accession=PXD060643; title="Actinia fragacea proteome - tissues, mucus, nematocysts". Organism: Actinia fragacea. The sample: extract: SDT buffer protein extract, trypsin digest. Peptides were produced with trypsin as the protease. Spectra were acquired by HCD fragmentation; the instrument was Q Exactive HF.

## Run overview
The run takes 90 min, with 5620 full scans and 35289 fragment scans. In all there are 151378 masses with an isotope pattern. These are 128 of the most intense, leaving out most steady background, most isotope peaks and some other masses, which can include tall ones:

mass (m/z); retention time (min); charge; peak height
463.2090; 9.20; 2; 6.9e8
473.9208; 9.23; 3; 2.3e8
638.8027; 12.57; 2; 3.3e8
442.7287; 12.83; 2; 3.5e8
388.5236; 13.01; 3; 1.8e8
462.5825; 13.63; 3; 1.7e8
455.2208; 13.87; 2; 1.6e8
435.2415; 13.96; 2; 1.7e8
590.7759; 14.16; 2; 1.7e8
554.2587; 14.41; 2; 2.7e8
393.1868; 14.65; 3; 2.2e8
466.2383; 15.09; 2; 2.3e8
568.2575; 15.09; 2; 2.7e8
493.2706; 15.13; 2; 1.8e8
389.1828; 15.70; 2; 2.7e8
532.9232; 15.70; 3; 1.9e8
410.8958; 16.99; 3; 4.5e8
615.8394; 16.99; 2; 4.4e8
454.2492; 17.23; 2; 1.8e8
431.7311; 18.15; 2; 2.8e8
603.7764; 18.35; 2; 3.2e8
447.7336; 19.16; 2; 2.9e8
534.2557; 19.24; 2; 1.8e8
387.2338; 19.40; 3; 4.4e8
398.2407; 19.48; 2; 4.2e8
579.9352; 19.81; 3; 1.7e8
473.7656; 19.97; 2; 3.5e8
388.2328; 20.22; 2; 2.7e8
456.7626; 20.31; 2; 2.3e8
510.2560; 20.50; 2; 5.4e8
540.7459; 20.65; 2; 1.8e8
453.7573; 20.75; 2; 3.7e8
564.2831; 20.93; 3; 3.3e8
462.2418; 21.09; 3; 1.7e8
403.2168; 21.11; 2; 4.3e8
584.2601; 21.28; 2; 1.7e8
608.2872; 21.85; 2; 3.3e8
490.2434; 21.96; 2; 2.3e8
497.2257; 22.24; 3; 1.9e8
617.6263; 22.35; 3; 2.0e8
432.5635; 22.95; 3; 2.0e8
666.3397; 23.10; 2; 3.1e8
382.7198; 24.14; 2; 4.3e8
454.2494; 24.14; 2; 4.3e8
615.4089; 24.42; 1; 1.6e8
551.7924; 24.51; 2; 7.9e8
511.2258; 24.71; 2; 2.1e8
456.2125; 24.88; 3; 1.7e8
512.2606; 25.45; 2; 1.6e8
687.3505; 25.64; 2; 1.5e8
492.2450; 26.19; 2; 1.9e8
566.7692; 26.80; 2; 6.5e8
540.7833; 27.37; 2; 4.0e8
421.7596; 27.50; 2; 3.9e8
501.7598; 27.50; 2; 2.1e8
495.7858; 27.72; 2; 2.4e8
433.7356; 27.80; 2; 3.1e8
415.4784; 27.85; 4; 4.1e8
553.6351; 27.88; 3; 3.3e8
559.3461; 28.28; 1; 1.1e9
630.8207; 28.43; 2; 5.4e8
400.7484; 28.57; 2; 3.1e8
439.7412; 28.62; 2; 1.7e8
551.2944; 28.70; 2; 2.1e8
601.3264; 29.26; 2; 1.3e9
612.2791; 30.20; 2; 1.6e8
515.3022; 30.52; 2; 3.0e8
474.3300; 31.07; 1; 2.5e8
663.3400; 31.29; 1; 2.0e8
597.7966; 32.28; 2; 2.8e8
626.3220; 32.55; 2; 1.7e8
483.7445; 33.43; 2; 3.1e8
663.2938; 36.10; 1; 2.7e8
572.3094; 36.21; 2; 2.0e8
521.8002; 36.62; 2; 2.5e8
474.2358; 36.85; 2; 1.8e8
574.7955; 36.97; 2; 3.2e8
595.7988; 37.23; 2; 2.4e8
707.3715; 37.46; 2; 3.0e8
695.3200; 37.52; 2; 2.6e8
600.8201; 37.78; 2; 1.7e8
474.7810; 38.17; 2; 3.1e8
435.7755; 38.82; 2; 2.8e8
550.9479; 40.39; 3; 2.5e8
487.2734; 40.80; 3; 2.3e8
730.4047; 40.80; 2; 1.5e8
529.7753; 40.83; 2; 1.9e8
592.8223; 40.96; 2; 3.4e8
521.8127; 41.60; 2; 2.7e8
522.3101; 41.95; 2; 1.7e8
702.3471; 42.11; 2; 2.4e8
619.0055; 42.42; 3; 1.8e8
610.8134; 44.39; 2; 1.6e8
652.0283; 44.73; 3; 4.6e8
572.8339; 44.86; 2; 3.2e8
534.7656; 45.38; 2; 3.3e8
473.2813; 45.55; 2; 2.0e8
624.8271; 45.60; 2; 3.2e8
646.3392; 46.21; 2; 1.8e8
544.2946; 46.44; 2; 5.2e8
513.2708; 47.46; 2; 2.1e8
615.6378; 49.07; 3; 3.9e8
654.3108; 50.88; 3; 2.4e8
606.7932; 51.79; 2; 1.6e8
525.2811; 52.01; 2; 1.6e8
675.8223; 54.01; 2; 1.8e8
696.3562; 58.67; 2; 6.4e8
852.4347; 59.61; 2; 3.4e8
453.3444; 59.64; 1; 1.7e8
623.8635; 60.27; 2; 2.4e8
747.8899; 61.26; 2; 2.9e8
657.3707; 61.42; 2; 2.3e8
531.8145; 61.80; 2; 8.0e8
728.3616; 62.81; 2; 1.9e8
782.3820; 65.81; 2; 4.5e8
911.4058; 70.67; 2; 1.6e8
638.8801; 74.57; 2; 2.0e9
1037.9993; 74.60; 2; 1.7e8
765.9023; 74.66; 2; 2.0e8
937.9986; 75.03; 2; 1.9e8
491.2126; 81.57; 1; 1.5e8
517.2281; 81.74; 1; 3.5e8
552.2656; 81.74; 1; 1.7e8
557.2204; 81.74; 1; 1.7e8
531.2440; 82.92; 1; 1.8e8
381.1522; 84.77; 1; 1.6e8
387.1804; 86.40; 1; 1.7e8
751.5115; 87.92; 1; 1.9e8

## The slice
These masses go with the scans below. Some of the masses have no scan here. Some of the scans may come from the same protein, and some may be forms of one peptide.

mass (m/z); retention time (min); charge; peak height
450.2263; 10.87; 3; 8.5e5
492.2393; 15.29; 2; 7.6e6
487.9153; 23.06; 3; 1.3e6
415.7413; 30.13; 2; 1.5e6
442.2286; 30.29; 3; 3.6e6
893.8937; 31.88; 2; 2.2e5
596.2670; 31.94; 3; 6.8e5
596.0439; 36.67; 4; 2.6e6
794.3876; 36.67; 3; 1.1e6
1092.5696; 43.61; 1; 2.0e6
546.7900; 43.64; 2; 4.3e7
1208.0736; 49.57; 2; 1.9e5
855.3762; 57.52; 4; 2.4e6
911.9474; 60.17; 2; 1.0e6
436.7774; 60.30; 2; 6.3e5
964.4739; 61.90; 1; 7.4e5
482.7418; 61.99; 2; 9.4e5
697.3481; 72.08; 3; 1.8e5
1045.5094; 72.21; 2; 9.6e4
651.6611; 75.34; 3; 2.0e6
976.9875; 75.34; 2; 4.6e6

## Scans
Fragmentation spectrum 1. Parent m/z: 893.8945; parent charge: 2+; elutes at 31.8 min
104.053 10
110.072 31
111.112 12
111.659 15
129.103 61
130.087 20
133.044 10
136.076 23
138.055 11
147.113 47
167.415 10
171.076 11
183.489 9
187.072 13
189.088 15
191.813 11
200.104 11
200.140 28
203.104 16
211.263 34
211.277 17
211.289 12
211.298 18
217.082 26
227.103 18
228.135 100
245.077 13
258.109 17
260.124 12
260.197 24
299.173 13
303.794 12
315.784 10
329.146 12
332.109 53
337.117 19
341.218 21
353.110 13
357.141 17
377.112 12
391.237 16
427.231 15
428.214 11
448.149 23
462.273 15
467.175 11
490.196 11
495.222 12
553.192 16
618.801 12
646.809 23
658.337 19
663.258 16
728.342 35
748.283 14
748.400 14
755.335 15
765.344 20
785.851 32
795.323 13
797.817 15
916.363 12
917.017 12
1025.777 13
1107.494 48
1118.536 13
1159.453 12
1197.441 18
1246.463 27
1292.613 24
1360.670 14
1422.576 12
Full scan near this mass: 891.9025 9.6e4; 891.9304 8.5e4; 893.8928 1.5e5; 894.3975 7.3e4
Putative peptide: SEDYGKDEDSAQAMLK (99%)
Protein: Spectrin alpha chain, non-erythrocytic 1-like (LOC116308157, A0A6P8J9G7, Actinia tenebrosa)
Annotated peaks: y1-H2O+ at 129.103, b3+ at 332.109, y10+ at 1107.494, y1+ at 147.113, y13++ at 728.342, y14++ at 785.851, b2+ at 217.082, y2+ at 260.197, y12+ at 1292.613, y12++ at 646.809, imm(Y) at 136.076, y1-NH3+ at 130.087, b11+ at 1197.441, y3+ at 391.237, b12++ at 663.258, a2+ at 189.088, y4+ at 462.273, y7+ at 748.400, b7+ at 795.323, imm(M) at 104.053

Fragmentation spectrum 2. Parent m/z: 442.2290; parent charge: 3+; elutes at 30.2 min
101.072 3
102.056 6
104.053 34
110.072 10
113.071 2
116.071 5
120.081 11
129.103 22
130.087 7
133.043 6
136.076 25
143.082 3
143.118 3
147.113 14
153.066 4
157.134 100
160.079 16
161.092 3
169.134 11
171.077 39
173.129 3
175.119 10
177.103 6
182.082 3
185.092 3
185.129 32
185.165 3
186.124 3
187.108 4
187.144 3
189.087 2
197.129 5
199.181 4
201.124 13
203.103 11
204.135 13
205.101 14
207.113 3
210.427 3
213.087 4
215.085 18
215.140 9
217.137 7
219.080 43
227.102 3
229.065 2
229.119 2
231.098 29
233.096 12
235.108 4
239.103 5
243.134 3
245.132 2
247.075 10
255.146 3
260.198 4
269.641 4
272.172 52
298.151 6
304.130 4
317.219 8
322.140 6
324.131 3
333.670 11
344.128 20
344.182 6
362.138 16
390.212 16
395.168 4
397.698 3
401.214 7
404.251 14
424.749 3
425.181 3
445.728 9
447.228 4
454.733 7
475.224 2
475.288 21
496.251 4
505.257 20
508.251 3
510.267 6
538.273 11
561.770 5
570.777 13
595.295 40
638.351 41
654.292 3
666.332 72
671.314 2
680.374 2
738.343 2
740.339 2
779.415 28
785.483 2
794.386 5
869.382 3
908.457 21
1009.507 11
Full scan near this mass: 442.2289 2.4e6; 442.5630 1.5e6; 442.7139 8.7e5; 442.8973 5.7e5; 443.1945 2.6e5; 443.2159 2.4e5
Putative peptide: ALMTEIAGHEPR (99%)
Protein: Spectrin alpha chain, non-erythrocytic 1-like (LOC116308157, A0A6P8J9G7, Actinia tenebrosa)
Annotated peaks: a2+ at 157.134, y6+ at 666.332, y2+ at 272.172, y5+ at 595.295, imm(M) at 104.053, b2+ at 185.129, internal TE at 231.098, y7+ at 779.415, y8+ at 908.457, y9++ at 505.257, internal MTE-H2O at 344.128, internal MT-H2O at 215.085, internal MTE at 362.138, y7++ at 390.212, internal MT-CO at 205.101, y10++ at 570.777, internal MT at 233.096, y4+ at 538.273, internal TE-CO at 203.103, y6++ at 333.670, y9+ at 1009.507, y1+ at 175.119, imm(H) at 110.072, internal EI-CO at 215.140, y8-H2O++ at 445.728, y3+ at 401.214, internal LM-CO at 217.137, y8++ at 454.733, internal TEI at 344.182, y5++ at 298.151, imm(E) at 102.056, y10-H2O++ at 561.770, internal AGHE at 395.168, internal TE-H2O at 213.087, y4++ at 269.641, y9-H2O++ at 496.251, internal EI at 243.134, y2-NH3+ at 255.146, internal EP at 227.102, internal GHE at 324.131, internal LM at 245.132, internal LMTE at 475.224

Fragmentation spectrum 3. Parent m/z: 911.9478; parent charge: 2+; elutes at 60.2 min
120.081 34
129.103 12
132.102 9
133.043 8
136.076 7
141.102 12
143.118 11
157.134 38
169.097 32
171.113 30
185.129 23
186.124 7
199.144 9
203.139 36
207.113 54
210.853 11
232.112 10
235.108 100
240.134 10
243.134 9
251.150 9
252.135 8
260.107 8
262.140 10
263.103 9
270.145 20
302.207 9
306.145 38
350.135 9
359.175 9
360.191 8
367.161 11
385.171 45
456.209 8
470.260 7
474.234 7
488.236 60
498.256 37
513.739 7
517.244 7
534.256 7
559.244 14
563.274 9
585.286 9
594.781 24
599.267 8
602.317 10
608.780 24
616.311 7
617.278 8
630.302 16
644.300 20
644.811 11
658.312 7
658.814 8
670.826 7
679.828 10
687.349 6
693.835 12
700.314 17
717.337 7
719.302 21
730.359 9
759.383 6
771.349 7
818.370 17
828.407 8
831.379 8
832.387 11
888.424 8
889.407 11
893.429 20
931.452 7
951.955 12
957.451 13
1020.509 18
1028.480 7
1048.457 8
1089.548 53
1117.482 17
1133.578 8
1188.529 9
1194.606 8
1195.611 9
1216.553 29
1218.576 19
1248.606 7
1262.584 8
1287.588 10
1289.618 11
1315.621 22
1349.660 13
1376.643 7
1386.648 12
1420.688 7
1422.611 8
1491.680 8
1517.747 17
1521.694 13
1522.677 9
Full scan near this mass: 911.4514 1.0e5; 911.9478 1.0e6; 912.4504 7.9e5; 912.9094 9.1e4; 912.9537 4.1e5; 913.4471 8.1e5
Putative peptide: SFAPATDISDKEC(cam)VVAL (99%)
Protein: Spectrin alpha chain, non-erythrocytic 1-like (LOC116308157, A0A6P8J9G7, Actinia tenebrosa)
Annotated peaks: b2+ at 235.108, a2+ at 207.113, internal PATD at 385.171, b3+ at 306.145, internal PATDI at 498.256, y2+ at 203.139, imm(F) at 120.081, y2-H2O+ at 185.129, internal PAT at 270.145, y9+ at 1020.509, y14+ at 1517.747, y12+ at 1349.660, b14+ at 1521.694, internal APA at 240.134, y1+ at 132.102, internal C(cam)VV at 359.175, internal PATDIS at 585.286, y3+ at 302.207, imm(C(cam)) at 133.043, b12+ at 1262.584, internal PAT-H2O at 252.135, b13+ at 1422.611, y10+ at 1133.578, y11+ at 1248.606, internal KEC(cam)V at 517.244, y13+ at 1420.688, b5+ at 474.234, y14++ at 759.383

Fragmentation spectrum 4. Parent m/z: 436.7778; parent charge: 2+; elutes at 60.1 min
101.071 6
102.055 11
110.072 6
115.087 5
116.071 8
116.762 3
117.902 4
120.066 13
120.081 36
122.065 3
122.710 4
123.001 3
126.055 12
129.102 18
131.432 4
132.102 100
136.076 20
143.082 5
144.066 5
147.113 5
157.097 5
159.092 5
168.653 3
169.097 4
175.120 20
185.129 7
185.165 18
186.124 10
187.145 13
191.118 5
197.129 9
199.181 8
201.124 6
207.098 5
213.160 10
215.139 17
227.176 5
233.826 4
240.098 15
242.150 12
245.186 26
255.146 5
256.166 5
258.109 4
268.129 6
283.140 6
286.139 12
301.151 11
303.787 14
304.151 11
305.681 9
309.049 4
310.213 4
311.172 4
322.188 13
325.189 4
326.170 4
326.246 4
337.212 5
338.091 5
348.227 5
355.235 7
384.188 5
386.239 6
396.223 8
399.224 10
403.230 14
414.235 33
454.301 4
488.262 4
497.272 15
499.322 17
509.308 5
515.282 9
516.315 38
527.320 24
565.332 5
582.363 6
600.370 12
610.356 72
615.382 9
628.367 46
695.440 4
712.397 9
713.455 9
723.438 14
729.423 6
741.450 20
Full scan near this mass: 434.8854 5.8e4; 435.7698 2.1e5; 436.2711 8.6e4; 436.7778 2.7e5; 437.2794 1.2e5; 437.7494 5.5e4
Putative peptide: KGDILTLL (99%)
Protein: Spectrin alpha chain, non-erythrocytic 1-like (LOC116308157, A0A6P8J9G7, Actinia tenebrosa)
Annotated peaks: y1+ at 132.102, b6-H2O+ at 610.356, b6+ at 628.367, b4+ at 414.235, y2+ at 245.186, b5+ at 527.320, b7+ at 741.450, a5+ at 499.322, b7-H2O+ at 723.438, internal GDI at 286.139, a6+ at 600.370, b3+ at 301.151, b2+ at 186.124, internal GDIL at 399.224, b6-H2O++ at 305.681, a7+ at 713.455, b4-H2O+ at 396.223, a4+ at 386.239, b3-H2O+ at 283.140, b5-H2O+ at 509.308, y2-H2O+ at 227.176, b2-NH3+ at 169.097

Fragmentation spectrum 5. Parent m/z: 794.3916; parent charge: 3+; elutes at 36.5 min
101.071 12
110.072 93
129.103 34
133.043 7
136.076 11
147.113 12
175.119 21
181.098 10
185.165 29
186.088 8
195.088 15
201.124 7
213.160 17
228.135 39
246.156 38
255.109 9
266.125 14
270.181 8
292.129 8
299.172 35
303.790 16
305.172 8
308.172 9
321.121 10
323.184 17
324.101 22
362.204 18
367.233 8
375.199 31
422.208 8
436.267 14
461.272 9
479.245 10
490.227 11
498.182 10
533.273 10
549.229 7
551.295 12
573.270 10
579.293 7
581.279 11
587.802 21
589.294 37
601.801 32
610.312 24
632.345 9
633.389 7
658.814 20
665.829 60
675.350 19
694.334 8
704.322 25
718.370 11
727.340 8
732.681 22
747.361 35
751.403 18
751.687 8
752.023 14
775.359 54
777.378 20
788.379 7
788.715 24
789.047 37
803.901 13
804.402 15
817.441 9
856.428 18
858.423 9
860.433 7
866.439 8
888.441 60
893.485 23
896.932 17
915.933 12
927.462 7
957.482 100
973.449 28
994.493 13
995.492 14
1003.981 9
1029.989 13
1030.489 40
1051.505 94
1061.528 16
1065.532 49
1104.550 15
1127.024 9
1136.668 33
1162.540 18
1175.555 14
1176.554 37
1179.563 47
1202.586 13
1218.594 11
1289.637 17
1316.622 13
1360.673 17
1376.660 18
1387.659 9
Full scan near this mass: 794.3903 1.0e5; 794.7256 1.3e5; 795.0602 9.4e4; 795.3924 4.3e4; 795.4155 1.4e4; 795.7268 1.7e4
Putative peptide: KGHLDDSLQAHQYLADVDEAR (99%)
Protein: Spectrin alpha chain, non-erythrocytic 1-like (LOC116308157, A0A6P8J9G7, Actinia tenebrosa)
Annotated peaks: y9+ at 1051.505, imm(H) at 110.072, y8+ at 888.441, b12++ at 665.829, y7+ at 775.359, b10+ at 1065.532, y10+ at 1179.563, y2+ at 246.156, parent-NH3+++ isotope at 789.047, y5+ at 589.294, b13++ at 747.361, b11++ at 601.801, y3+ at 375.199, y17++ at 973.449, y6+ at 704.322, parent-NH3+++ at 788.715, y19+++ at 732.681, y1+ at 175.119, y11++ at 658.814, y10-NH3+ at 1162.540, b16++ at 896.932, b3+ at 323.184, internal GH at 195.088, b14++ isotope at 804.402, internal HQ at 266.125, b4+ at 436.267, b9+ isotope at 995.492, y20+++ isotope at 752.023, y18++ at 1029.989, b14++ at 803.901, b11+ at 1202.586, b9+ at 994.493, y11+ at 1316.622, b5+ at 551.295, y16++ at 915.933, imm(Q) at 101.071, y4+ at 490.227, y10-H2O++ at 581.279, imm(Y) at 136.076, b10++ at 533.273, internal GHL at 308.172, b18++ at 1003.981, y12+ at 1387.659, y15++ at 858.423, y20++ at 1127.024, y12++ at 694.334, internal QY at 292.129, b8+ at 866.439, b3-H2O+ at 305.172, y20+++ at 751.687, internal SL at 201.124, parent-H2O+++ at 788.379
Another precursor seems to contribute: INALDNEVQEVNTK, charge 2, m/z 793.91; its peaks: y1+ at 147.113, b2+ at 228.135, b3+ at 299.172, y3+ at 362.204, y4+ at 461.272, y6+ at 718.370, y7+ at 817.441, y10+ at 1175.555

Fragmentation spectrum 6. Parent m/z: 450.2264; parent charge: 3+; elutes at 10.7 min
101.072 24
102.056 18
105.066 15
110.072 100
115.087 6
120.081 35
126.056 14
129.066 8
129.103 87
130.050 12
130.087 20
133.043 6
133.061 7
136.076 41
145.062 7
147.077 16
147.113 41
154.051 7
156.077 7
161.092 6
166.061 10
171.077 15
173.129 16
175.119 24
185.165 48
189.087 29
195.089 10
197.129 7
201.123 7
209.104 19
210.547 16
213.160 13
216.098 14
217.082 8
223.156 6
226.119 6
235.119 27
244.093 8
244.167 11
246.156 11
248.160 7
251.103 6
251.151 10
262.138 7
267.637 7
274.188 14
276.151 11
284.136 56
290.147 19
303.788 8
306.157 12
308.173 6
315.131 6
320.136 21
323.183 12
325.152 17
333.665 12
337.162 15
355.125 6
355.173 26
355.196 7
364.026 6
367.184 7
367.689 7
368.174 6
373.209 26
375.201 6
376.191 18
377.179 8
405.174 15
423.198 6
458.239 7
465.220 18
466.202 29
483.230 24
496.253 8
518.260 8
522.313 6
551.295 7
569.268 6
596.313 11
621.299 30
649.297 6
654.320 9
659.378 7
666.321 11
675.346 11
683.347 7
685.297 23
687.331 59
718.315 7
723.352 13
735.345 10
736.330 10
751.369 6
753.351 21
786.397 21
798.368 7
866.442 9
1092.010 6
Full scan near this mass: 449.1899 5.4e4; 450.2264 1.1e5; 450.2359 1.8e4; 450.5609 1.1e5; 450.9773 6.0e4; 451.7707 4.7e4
Compared with scan 5, the neutral mass is about 1032.50 Da lighter. Shared peaks include that scan's b3+, b5+ and b8+. Shifted by that mass: that scan's y12+ to 355.173 (y3+ here).
Putative peptide: KGHLDDSLQAHQ (99%)
Protein: Spectrin alpha chain, non-erythrocytic 1-like (LOC116308157, A0A6P8J9G7, Actinia tenebrosa)
Annotated peaks: imm(H) at 110.072, y2+ at 284.136, y4-NH3+ at 466.202, y3+ at 355.173, imm(Q) at 101.072, y4+ at 483.230, b7+ at 753.351, y5-NH3++ at 290.147, y4-H2O+ at 465.220, b6-NH3++ at 325.152, y1+ at 147.077, y3-H2O+ at 337.162, y1-NH3+ at 130.050, b6++ at 333.665, b3+ at 323.183, b3-NH3+ at 306.157, y5+ at 596.313, b5++ at 276.151, b6+ at 666.321, b7-H2O+ at 735.345, b7-NH3+ at 736.330, b8+ at 866.442, b7++ at 377.179, y1-H2O+ at 129.066, y6+ at 683.347, y7+ at 798.368, b5-NH3++ at 267.637, b5+ at 551.295, b7-H2O++ at 368.174, internal GHLD at 423.198, internal GHL at 308.173, b6-NH3+ at 649.297

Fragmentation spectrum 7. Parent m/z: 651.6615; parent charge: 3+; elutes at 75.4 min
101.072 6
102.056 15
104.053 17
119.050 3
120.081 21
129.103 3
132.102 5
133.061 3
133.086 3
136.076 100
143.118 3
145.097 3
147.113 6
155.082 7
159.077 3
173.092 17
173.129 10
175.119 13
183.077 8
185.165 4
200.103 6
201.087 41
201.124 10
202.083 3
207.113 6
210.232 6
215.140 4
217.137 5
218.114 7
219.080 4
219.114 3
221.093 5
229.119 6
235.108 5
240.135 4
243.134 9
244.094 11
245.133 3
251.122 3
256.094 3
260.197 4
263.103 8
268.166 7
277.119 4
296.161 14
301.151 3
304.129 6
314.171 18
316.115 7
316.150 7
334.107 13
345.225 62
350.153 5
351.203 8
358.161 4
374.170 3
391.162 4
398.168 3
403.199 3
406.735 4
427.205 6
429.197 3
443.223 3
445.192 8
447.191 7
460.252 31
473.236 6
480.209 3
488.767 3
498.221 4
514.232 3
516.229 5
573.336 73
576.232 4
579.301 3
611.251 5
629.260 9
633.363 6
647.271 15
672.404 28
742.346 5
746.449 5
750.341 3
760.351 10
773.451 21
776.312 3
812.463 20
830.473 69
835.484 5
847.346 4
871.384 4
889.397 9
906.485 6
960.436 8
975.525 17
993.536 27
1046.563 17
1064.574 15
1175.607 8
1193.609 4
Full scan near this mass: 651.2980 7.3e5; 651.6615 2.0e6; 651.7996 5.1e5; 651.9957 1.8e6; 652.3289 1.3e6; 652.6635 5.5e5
Putative peptide: EAIMSDLEAYGTVIDGLR (99%)
Protein: Spectrin alpha chain, non-erythrocytic 1-like (LOC116308157, A0A6P8J9G7, Actinia tenebrosa)
Annotated peaks: imm(Y) at 136.076, y5+ at 573.336, y8+ at 830.473, y3+ at 345.225, b2+ at 201.087, y4+ at 460.252, y6+ at 672.404, y9+ at 993.536, y7+ at 773.451, y8-H2O+ at 812.463, b3+ at 314.171, a2+ at 173.092, y9-H2O+ at 975.525, imm(M) at 104.053, y10-H2O+ at 1046.563, a1+ at 102.056, b6+ at 647.271, y10+ at 1064.574, b3-H2O+ at 296.161, internal MSD at 334.107, y1+ at 175.119, internal TV-CO at 173.129, b7+ at 760.351, internal TV at 201.124, b8+ at 889.397, internal LE at 243.134, b6-H2O+ at 629.260, y11-H2O+ at 1175.607, b2-H2O+ at 183.077, b9+ at 960.436, internal SDLE at 445.192, internal SDL at 316.150, internal IMSD at 447.191, internal DL at 229.119, internal AY-CO at 207.113, b4-H2O+ at 427.205, internal IM-CO at 217.137, b7-H2O+ at 742.346, internal YG at 221.093, internal AY at 235.108, y11+ at 1193.609, internal MS at 219.080, internal DLE at 358.161, internal LE-CO at 215.140, b8-H2O+ at 871.384, y8-H2O++ at 406.735, y4-NH3+ at 443.223, internal IM at 245.133, internal AIMS at 403.199, internal GT at 159.077, b5-H2O+ at 514.232, internal DLEA at 429.197

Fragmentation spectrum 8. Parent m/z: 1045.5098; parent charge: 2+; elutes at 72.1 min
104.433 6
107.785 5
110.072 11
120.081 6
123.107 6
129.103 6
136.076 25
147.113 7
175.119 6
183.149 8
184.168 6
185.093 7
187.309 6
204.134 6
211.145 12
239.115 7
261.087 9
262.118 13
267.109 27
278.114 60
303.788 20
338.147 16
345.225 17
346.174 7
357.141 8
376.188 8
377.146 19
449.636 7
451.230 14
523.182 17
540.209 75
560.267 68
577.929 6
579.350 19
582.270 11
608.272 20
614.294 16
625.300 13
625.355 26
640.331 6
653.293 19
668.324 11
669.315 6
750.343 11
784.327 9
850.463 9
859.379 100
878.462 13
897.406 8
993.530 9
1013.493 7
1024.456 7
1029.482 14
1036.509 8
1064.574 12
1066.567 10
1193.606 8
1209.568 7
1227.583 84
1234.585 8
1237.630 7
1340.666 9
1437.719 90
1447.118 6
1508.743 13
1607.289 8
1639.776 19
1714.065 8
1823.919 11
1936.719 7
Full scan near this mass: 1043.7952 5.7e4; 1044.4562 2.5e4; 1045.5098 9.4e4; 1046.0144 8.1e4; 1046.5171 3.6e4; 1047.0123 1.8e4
Relative to scan 7, this peptide measures about 137.04 Da heavier. Recurring here: scan 7's y1+, y3+, y9+, y10+ and y11+. Moved by the same mass: that scan's b6+ to 784.327 (b7+ here), b7+ to 897.406 (b8+ here).
Putative peptide: HEAIMSDLEAYGTVIDGLR (90%)
Protein: Spectrin alpha chain, non-erythrocytic 1-like (LOC116308157, A0A6P8J9G7, Actinia tenebrosa)
Annotated peaks: b2+ at 267.109, imm(Y) at 136.076, y15+ at 1639.776, y3+ at 345.225, b3+ at 338.147, b4+ at 451.230, y14+ at 1508.743, y10+ at 1064.574, imm(H) at 110.072, b5+ at 582.270, b14-H2O++ at 750.343, y17+ at 1823.919, b7+ at 784.327, y9+ at 993.530, y11+ at 1193.606, b8+ at 897.406, parent-H2O++ at 1036.509, a2+ at 239.115, b6+ at 669.315, y1+ at 175.119

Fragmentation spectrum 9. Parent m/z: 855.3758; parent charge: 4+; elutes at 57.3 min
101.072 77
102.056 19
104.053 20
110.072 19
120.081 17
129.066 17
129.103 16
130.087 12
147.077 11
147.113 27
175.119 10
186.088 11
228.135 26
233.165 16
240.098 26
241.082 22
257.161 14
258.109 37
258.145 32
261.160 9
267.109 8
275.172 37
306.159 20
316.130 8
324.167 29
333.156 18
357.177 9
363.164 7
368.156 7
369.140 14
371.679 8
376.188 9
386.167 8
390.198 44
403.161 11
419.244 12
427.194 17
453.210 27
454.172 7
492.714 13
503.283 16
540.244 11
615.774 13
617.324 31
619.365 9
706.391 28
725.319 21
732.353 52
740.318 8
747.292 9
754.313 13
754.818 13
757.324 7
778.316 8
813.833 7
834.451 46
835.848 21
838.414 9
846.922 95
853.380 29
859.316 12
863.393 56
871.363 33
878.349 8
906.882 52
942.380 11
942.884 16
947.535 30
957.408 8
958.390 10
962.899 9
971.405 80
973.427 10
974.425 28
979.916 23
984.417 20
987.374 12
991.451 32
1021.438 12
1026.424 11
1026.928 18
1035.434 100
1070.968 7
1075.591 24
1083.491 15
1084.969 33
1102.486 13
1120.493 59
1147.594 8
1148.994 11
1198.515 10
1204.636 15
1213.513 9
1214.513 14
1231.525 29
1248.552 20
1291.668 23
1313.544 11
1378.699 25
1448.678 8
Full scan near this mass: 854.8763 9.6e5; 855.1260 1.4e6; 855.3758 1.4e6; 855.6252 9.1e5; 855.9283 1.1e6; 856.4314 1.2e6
Putative peptide: SVHESGQQMVDDGH(ox)YAADQVQEQMDNLDQK (90%)
Protein: Spectrin alpha chain, non-erythrocytic 1-like (LOC116308157, A0A6P8J9G7, Actinia tenebrosa)
Annotated peaks: imm(Q) at 101.072, y9+ at 1120.493, y7+ at 863.393, y6+ at 732.353, y3+ at 390.198, internal AAD at 258.109, y2+ at 275.172, y8+ at 991.451, y2-NH3+ at 258.145, y5+ at 617.324, b3+ at 324.167, y10-NH3+ at 1231.525, b8+ at 853.380, y8-NH3+ at 974.425, b4+ at 453.210, y1+ at 147.113, b7+ at 725.319, b9+ at 984.417, b3-H2O+ at 306.159, y10+ at 1248.552, imm(M) at 104.053, imm(H) at 110.072, imm(E) at 102.056, b8++ at 427.194, y1-H2O+ at 129.103, y4+ at 503.283, b10+ at 1083.491, b22++ at 1214.513, y2-H2O+ at 257.161, y10-H2O++ at 615.774, y9-H2O+ at 1102.486, b9++ at 492.714, y1-NH3+ at 130.087, b12+ at 1313.544, b5+ at 540.244, b11+ at 1198.515, internal VQE at 357.177, internal QEQ at 386.167, b7++ at 363.164, internal QEQ-H2O at 368.156

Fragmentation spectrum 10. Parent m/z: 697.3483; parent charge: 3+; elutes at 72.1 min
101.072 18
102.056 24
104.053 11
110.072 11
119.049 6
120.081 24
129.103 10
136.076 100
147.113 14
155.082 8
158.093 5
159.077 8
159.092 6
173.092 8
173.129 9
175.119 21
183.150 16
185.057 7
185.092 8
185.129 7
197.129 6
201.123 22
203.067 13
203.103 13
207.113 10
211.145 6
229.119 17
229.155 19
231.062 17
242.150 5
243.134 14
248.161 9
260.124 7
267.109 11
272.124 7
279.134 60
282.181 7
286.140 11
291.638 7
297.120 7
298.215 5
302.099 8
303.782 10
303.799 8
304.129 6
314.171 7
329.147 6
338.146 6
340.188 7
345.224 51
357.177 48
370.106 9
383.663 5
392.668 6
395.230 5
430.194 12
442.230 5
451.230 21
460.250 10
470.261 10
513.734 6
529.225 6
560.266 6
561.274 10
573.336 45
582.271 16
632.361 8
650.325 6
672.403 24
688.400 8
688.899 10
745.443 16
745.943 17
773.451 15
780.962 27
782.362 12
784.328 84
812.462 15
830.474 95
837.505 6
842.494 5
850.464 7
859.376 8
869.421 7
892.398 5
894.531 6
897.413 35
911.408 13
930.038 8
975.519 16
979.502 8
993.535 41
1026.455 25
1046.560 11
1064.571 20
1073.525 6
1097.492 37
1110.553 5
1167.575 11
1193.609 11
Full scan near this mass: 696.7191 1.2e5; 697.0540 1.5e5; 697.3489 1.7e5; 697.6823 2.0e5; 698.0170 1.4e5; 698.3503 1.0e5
The same neutral mass as scan 8, at another charge and at about the same time. The peaks in common include scan 8's b5+, b7+, b8+, y1+, y3+, y9+, y10+ and y11+.
Putative peptide: HEAIMSDLEAYGTVIDGLR (99%)
Protein: Spectrin alpha chain, non-erythrocytic 1-like (LOC116308157, A0A6P8J9G7, Actinia tenebrosa)
Annotated peaks: imm(Y) at 136.076, y8+ at 830.474, b7+ at 784.328, y3+ at 345.224, y5+ at 573.336, y9+ at 993.535, b10+ at 1097.492, b8+ at 897.413, b9+ at 1026.455, y6+ at 672.403, imm(E) at 102.056, internal TV at 201.123, b4+ at 451.230, y1+ at 175.119, y10+ at 1064.571, b5+ at 582.271, y9-H2O+ at 975.519, y7+ at 773.451, y8-H2O+ at 812.462, internal LE at 243.134, internal SD at 203.067, y10-H2O+ at 1046.560, b2+ at 267.109, imm(H) at 110.072, y11+ at 1193.609, imm(M) at 104.053, y4+ at 460.250, internal TV-CO at 173.129, internal GT at 159.077, b5++ at 291.638, internal SD-H2O at 185.057, internal EAI at 314.171, a8+ at 869.421, internal AI at 185.129, b9++ at 513.734, b7++ at 392.668, b3+ at 338.146, y1-NH3+ at 158.093, b7-H2O++ at 383.663
Another precursor seems to contribute: DLGMEALNEYLK, charge 2, m/z 698.35; its peaks: y1+ at 147.113, b2+ at 229.119, b3+ at 286.140, y7+ at 850.464, y9+ at 1110.553, y10+ at 1167.575

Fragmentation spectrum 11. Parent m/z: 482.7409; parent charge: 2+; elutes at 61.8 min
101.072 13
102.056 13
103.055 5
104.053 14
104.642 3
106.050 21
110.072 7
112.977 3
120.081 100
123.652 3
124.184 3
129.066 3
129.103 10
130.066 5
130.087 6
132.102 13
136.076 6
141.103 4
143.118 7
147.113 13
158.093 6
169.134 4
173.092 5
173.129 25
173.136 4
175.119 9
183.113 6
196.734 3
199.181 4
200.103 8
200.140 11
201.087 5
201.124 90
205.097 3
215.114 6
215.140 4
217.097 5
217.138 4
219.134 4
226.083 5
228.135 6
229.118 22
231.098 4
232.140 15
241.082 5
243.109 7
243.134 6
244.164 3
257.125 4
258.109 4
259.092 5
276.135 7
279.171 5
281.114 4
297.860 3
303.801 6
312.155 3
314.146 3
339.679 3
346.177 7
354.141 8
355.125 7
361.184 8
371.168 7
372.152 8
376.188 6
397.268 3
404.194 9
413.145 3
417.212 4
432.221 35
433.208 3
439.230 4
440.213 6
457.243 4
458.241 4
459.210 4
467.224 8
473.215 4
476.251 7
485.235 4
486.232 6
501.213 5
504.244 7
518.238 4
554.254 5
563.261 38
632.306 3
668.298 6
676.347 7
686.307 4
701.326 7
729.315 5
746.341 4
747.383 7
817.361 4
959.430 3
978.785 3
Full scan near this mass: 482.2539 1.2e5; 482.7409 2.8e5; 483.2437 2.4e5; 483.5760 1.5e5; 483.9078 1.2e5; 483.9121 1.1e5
Putative peptide: DLFGAQNLS (90%)
Protein: Spectrin alpha chain, non-erythrocytic 1-like (LOC116308157, A0A6P8J9G7, Actinia tenebrosa)
Annotated peaks: imm(F) at 120.081, a2+ at 201.124, b2+ at 229.118, y1+ at 106.050, imm(Q) at 101.072, internal FGAQ at 404.194, b5+ at 504.244, internal GAQN at 371.168, internal FGA at 276.135, a5+ at 476.251, b5-H2O+ at 486.232, b3+ at 376.188, b7-NH3+ at 729.315, b7+ at 746.341, y2+ at 219.134, internal GAQ at 257.125, b6+ at 632.306, b4+ at 433.208, internal AQN at 314.146

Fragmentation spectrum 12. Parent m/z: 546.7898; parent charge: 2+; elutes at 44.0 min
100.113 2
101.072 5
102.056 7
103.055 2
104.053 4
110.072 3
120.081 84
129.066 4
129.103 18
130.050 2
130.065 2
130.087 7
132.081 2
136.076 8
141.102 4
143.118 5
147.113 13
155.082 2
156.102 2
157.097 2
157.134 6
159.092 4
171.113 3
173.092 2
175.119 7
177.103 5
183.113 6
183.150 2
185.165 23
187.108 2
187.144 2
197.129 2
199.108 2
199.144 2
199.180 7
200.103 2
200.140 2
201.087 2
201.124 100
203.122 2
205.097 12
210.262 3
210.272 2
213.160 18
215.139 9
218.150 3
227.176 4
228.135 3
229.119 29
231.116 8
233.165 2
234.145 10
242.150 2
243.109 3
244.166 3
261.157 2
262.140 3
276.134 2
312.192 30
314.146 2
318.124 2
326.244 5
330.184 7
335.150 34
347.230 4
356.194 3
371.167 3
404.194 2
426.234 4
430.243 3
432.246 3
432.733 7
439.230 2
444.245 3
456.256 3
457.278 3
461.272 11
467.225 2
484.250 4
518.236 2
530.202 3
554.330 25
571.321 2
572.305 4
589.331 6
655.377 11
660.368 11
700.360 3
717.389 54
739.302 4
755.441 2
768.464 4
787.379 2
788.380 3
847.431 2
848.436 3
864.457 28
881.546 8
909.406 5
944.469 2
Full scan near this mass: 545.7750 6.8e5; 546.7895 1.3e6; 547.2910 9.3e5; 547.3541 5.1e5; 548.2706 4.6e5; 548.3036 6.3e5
Relative to scan 11, the neutral mass is about 128.10 Da heavier. Recurring here: that scan's b2+. Moved by the same mass: scan 11's y1+ to 234.145 (y2+ here), y2+ to 347.230 (y3+ here).
Putative peptide: DLFGAQNLSK (99%)
Protein: Spectrin alpha chain, non-erythrocytic 1-like (LOC116308157, A0A6P8J9G7, Actinia tenebrosa)
Annotated peaks: a2+ at 201.124, imm(F) at 120.081, y7+ at 717.389, b2+ at 229.119, y8+ at 864.457, y1-H2O+ at 129.103, y1+ at 147.113, internal FG at 205.097, y4+ at 461.272, y6+ at 660.368, y2+ at 234.145, y8++ at 432.733, y1-NH3+ at 130.087, y5+ at 589.331, internal FG-CO at 177.103, imm(Q) at 101.072, y3+ at 347.230, y5-NH3+ at 572.305, internal GA at 129.066, internal GAQN at 371.167, internal QN at 243.109, y4-NH3+ at 444.245, y7-NH3+ at 700.360, internal QNL at 356.194, internal NL at 228.135, y8-NH3+ isotope at 848.436, y8-NH3+ at 847.431, internal AQN at 314.146, internal FGAQ at 404.194, y5-H2O+ at 571.321, internal NL-CO at 200.140, internal AQ at 200.103, internal FGA at 276.134

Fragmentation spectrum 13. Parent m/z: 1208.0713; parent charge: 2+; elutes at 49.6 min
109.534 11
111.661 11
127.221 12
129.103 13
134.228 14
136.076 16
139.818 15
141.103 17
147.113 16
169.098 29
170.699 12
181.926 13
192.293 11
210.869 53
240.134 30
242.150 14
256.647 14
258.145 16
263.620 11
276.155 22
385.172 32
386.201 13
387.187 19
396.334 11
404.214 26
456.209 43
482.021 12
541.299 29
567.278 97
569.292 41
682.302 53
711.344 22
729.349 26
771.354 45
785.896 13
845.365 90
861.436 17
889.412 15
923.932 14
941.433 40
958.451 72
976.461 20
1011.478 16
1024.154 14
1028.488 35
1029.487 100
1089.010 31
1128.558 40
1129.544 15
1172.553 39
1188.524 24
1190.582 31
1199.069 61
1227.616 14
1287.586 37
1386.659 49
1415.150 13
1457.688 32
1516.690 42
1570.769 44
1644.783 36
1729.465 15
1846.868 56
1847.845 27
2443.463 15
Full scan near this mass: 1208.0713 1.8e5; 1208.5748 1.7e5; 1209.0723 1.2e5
Putative peptide: APATDISDKEC(cam)VVALYDYQEK (99%)
Protein: Spectrin alpha chain, non-erythrocytic 1-like (LOC116308157, A0A6P8J9G7, Actinia tenebrosa)
Annotated peaks: y8+ at 1029.487, y4+ at 567.278, y6+ at 845.365, y7+ at 958.451, parent-H2O++ at 1199.069, y15+ at 1846.868, y5+ at 682.302, b13+ at 1386.659, b8+ at 771.354, b15+ at 1570.769, b5+ at 456.209, y12+ at 1516.690, b6+ at 569.292, y7-NH3+ at 941.433, y9+ at 1128.558, y20++ at 1172.553, b12+ at 1287.586, y13+ at 1644.783, b10+ at 1028.488, b14+ at 1457.688, internal PATD at 385.172, b3+ at 240.134, a6+ at 541.299, b2+ at 169.098, b14++ at 729.349, y3+ at 404.214, b11+ at 1188.524, y2+ at 276.155, y3-NH3+ at 387.187, a2+ at 141.103, imm(Y) at 136.076, y1+ at 147.113, y2-H2O+ at 258.145, y10+ at 1227.616, y15++ at 923.932, y3-H2O+ at 386.201, y1-H2O+ at 129.103, b15++ at 785.896

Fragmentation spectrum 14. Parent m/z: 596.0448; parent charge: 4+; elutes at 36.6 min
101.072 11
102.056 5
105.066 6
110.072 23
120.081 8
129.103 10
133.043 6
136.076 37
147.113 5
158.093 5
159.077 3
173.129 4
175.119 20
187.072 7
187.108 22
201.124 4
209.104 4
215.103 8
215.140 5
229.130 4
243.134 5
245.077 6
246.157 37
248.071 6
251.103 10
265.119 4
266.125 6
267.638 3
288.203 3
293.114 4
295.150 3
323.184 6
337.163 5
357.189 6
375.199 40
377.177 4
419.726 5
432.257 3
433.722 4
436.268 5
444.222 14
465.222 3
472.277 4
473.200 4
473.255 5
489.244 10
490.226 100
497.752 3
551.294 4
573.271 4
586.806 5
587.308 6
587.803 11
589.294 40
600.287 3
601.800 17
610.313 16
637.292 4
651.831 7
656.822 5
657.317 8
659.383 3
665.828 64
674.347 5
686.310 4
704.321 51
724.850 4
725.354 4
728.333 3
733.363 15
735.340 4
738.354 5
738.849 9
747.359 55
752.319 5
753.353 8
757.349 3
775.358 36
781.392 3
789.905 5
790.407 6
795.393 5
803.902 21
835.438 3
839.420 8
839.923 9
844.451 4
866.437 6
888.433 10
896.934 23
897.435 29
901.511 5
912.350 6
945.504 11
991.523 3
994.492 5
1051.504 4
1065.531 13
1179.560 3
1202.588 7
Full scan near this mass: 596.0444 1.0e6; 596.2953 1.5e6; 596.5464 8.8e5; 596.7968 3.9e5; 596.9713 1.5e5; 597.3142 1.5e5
The same neutral mass as scan 5, in a different charge state and at about the same time. Shared peaks include scan 5's y2+, y3+, y4+, y5+, y6+, y7+, y9+ and y10+.
Putative peptide: KGHLDDSLQAHQYLADVDEAR (99%)
Protein: Spectrin alpha chain, non-erythrocytic 1-like (LOC116308157, A0A6P8J9G7, Actinia tenebrosa)
Annotated peaks: y4+ at 490.226, b12++ at 665.828, b13++ at 747.359, y6+ at 704.321, y5+ at 589.294, y3+ at 375.199, imm(Y) at 136.076, y2+ at 246.157, y7+ at 775.358, b16++ isotope at 897.435, b16++ at 896.934, imm(H) at 110.072, internal DV-CO at 187.108, b14++ at 803.902, y1+ at 175.119, b11++ at 601.800, b12+++ at 444.222, b10+ at 1065.531, imm(Q) at 101.072, b15++ isotope at 839.923, b13-NH3++ at 738.849, b12-NH3++ at 657.317, internal DV at 215.103, b15++ at 839.420, b7+ at 753.353, b11+ at 1202.588, internal AD at 187.072, y3-H2O+ at 357.189, b3+ at 323.184, internal HQ at 266.125, b8+ at 866.437, internal DE at 245.077, b9+ at 994.492, imm(E) at 102.056, internal QAH at 337.163, b14-NH3++ at 795.393, b12-H2O++ at 656.822, y1-NH3+ at 158.093, b13-H2O++ at 738.354, b4+ at 436.268, internal SL at 201.124, b7++ at 377.177, b8++ at 433.722, b7-H2O+ at 735.340, y9+ at 1051.504, y6-H2O+ at 686.310, y2-NH3+ at 229.130, b5+ at 551.294, a7+ at 725.354, y4-NH3+ at 473.200, internal AH at 209.104, internal SL-CO at 173.129, y5++ at 295.150, internal QAHQ at 465.222, y10+ at 1179.560, b5-NH3++ at 267.638, b9++ at 497.752, y7-H2O+ at 757.349, internal AD-CO at 159.077

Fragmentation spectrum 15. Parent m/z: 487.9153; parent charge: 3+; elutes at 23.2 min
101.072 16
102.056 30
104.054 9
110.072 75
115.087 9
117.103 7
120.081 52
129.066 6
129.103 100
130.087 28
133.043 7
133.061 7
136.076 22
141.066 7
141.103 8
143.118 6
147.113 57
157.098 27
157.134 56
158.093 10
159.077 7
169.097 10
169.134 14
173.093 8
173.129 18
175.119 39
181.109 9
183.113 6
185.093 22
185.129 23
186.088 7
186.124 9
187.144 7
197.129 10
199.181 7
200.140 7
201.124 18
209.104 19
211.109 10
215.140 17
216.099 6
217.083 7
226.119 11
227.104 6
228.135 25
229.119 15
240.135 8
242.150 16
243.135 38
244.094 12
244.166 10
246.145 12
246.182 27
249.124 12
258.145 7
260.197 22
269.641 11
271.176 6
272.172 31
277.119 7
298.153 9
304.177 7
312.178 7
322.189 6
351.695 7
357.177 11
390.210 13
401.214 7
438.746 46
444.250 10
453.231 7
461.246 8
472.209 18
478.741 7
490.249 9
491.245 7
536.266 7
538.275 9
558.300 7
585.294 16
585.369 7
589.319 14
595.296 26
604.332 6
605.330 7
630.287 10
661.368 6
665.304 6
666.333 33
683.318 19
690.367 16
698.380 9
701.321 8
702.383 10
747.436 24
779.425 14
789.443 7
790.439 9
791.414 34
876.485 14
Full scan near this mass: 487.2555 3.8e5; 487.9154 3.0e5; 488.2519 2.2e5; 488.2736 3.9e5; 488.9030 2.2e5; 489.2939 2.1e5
Relative to scan 2, this peptide measures about 137.06 Da heavier. The peaks in common include scan 2's y3+, y4+, y4++, y5+, y5++, y6+, y7+ and y7++. Shifted by that mass: scan 2's b2+ to 322.189 (b3+ here).
Putative peptide: HALMTEIAGHEPR (99%)
Protein: Spectrin alpha chain, non-erythrocytic 1-like (LOC116308157, A0A6P8J9G7, Actinia tenebrosa)
Annotated peaks: imm(H) at 110.072, y1+ at 175.119, y6+ at 666.333, y2+ at 272.172, imm(E) at 102.056, y5+ at 595.296, b6+ at 683.318, b2+ at 209.104, internal IAG at 242.150, y7+ at 779.425, y7++ at 390.210, y4++ at 269.641, y1-NH3+ at 158.093, imm(M) at 104.054, a2+ at 181.109, y4+ at 538.275, y5++ at 298.153, b5-H2O+ at 536.266, b4+ at 453.231, b3-H2O+ at 304.177, y3+ at 401.214, b3+ at 322.189, b6-H2O+ at 665.304

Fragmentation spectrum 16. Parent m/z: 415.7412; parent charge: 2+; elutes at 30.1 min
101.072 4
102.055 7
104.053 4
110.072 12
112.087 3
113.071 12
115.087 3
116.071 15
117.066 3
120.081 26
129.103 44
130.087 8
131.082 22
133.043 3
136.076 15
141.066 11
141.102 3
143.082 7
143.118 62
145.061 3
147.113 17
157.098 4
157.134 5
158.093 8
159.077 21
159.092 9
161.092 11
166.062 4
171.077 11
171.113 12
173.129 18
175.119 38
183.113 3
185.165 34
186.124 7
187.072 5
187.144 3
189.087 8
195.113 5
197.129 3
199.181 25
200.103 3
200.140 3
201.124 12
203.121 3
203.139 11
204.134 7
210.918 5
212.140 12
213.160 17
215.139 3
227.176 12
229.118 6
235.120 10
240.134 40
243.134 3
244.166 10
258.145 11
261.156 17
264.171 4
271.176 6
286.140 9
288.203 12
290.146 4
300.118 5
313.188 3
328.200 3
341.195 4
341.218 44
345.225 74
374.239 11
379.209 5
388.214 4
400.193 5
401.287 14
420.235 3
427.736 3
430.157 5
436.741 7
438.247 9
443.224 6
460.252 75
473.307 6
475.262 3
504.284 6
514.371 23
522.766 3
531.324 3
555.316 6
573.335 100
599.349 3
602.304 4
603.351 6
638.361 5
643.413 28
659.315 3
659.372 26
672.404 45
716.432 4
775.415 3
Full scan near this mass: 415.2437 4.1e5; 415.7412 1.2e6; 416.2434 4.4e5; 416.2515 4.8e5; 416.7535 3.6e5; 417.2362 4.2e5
Relative to scan 7, this peptide measures about 1122.49 Da lighter. The peaks in common include that scan's y1+, y3+, y4+, y5+ and y6+.
Putative peptide: GTVIDGLR (99%)
Protein: Spectrin alpha chain, non-erythrocytic 1-like (LOC116308157, A0A6P8J9G7, Actinia tenebrosa)
Annotated peaks: y5+ at 573.335, y4+ at 460.252, y3+ at 345.225, y6+ at 672.404, b3-H2O+ at 240.134, y1+ at 175.119, a2+ at 131.082, b2+ at 159.077, y2+ at 288.203, b2-H2O+ at 141.066, b3+ at 258.145, internal IDG at 286.140, y1-NH3+ at 158.093, y2-NH3+ at 271.176, y4-NH3+ at 443.224, imm(R-NH3) at 112.087, y3-NH3+ at 328.200

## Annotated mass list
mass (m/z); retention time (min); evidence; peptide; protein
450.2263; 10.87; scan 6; KGHLDDSLQAHQ; Spectrin alpha chain, non-erythrocytic 1-like (A0A6P8J9G7)
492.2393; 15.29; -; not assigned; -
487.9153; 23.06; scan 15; HALMTEIAGHEPR; Spectrin alpha chain, non-erythrocytic 1-like (A0A6P8J9G7)
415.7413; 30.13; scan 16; GTVIDGLR; Spectrin alpha chain, non-erythrocytic 1-like (A0A6P8J9G7)
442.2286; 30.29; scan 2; ALMTEIAGHEPR; Spectrin alpha chain, non-erythrocytic 1-like (A0A6P8J9G7)
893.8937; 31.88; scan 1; SEDYGKDEDSAQAMLK; Spectrin alpha chain, non-erythrocytic 1-like (A0A6P8J9G7)
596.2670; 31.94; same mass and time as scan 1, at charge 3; SEDYGKDEDSAQAMLK; Spectrin alpha chain, non-erythrocytic 1-like (A0A6P8J9G7)
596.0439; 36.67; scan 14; KGHLDDSLQAHQYLADVDEAR; Spectrin alpha chain, non-erythrocytic 1-like (A0A6P8J9G7)
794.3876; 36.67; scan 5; KGHLDDSLQAHQYLADVDEAR; Spectrin alpha chain, non-erythrocytic 1-like (A0A6P8J9G7)
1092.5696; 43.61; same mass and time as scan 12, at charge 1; DLFGAQNLSK; Spectrin alpha chain, non-erythrocytic 1-like (A0A6P8J9G7)
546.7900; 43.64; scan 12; DLFGAQNLSK; Spectrin alpha chain, non-erythrocytic 1-like (A0A6P8J9G7)
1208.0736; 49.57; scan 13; APATDISDKEC(cam)VVALYDYQEK; Spectrin alpha chain, non-erythrocytic 1-like (A0A6P8J9G7)
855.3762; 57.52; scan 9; SVHESGQQMVDDGH(ox)YAADQVQEQMDNLDQK; Spectrin alpha chain, non-erythrocytic 1-like (A0A6P8J9G7)
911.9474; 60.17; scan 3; SFAPATDISDKEC(cam)VVAL; Spectrin alpha chain, non-erythrocytic 1-like (A0A6P8J9G7)
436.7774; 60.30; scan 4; KGDILTLL; Spectrin alpha chain, non-erythrocytic 1-like (A0A6P8J9G7)
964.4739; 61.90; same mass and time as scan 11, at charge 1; DLFGAQNLS; Spectrin alpha chain, non-erythrocytic 1-like (A0A6P8J9G7)
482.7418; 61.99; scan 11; DLFGAQNLS; Spectrin alpha chain, non-erythrocytic 1-like (A0A6P8J9G7)
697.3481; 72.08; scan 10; HEAIMSDLEAYGTVIDGLR; Spectrin alpha chain, non-erythrocytic 1-like (A0A6P8J9G7)
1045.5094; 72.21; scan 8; HEAIMSDLEAYGTVIDGLR; Spectrin alpha chain, non-erythrocytic 1-like (A0A6P8J9G7)
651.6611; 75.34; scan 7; EAIMSDLEAYGTVIDGLR; Spectrin alpha chain, non-erythrocytic 1-like (A0A6P8J9G7)
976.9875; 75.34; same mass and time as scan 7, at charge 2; EAIMSDLEAYGTVIDGLR; Spectrin alpha chain, non-erythrocytic 1-like (A0A6P8J9G7)

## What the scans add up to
- Scans 1, 2, 3, 4, 5, 6, 7, 8, 9, 10, 11, 12, 13, 14, 15 and 16: 14 peptides of Spectrin alpha chain, non-erythrocytic 1-like (LOC116308157, A0A6P8J9G7, Actinia tenebrosa). These scans cover residues 818-827, 830-842, 845-874, 886-906, 918-933, 935-953, 961-983 and 992-999 of its 2414 residues.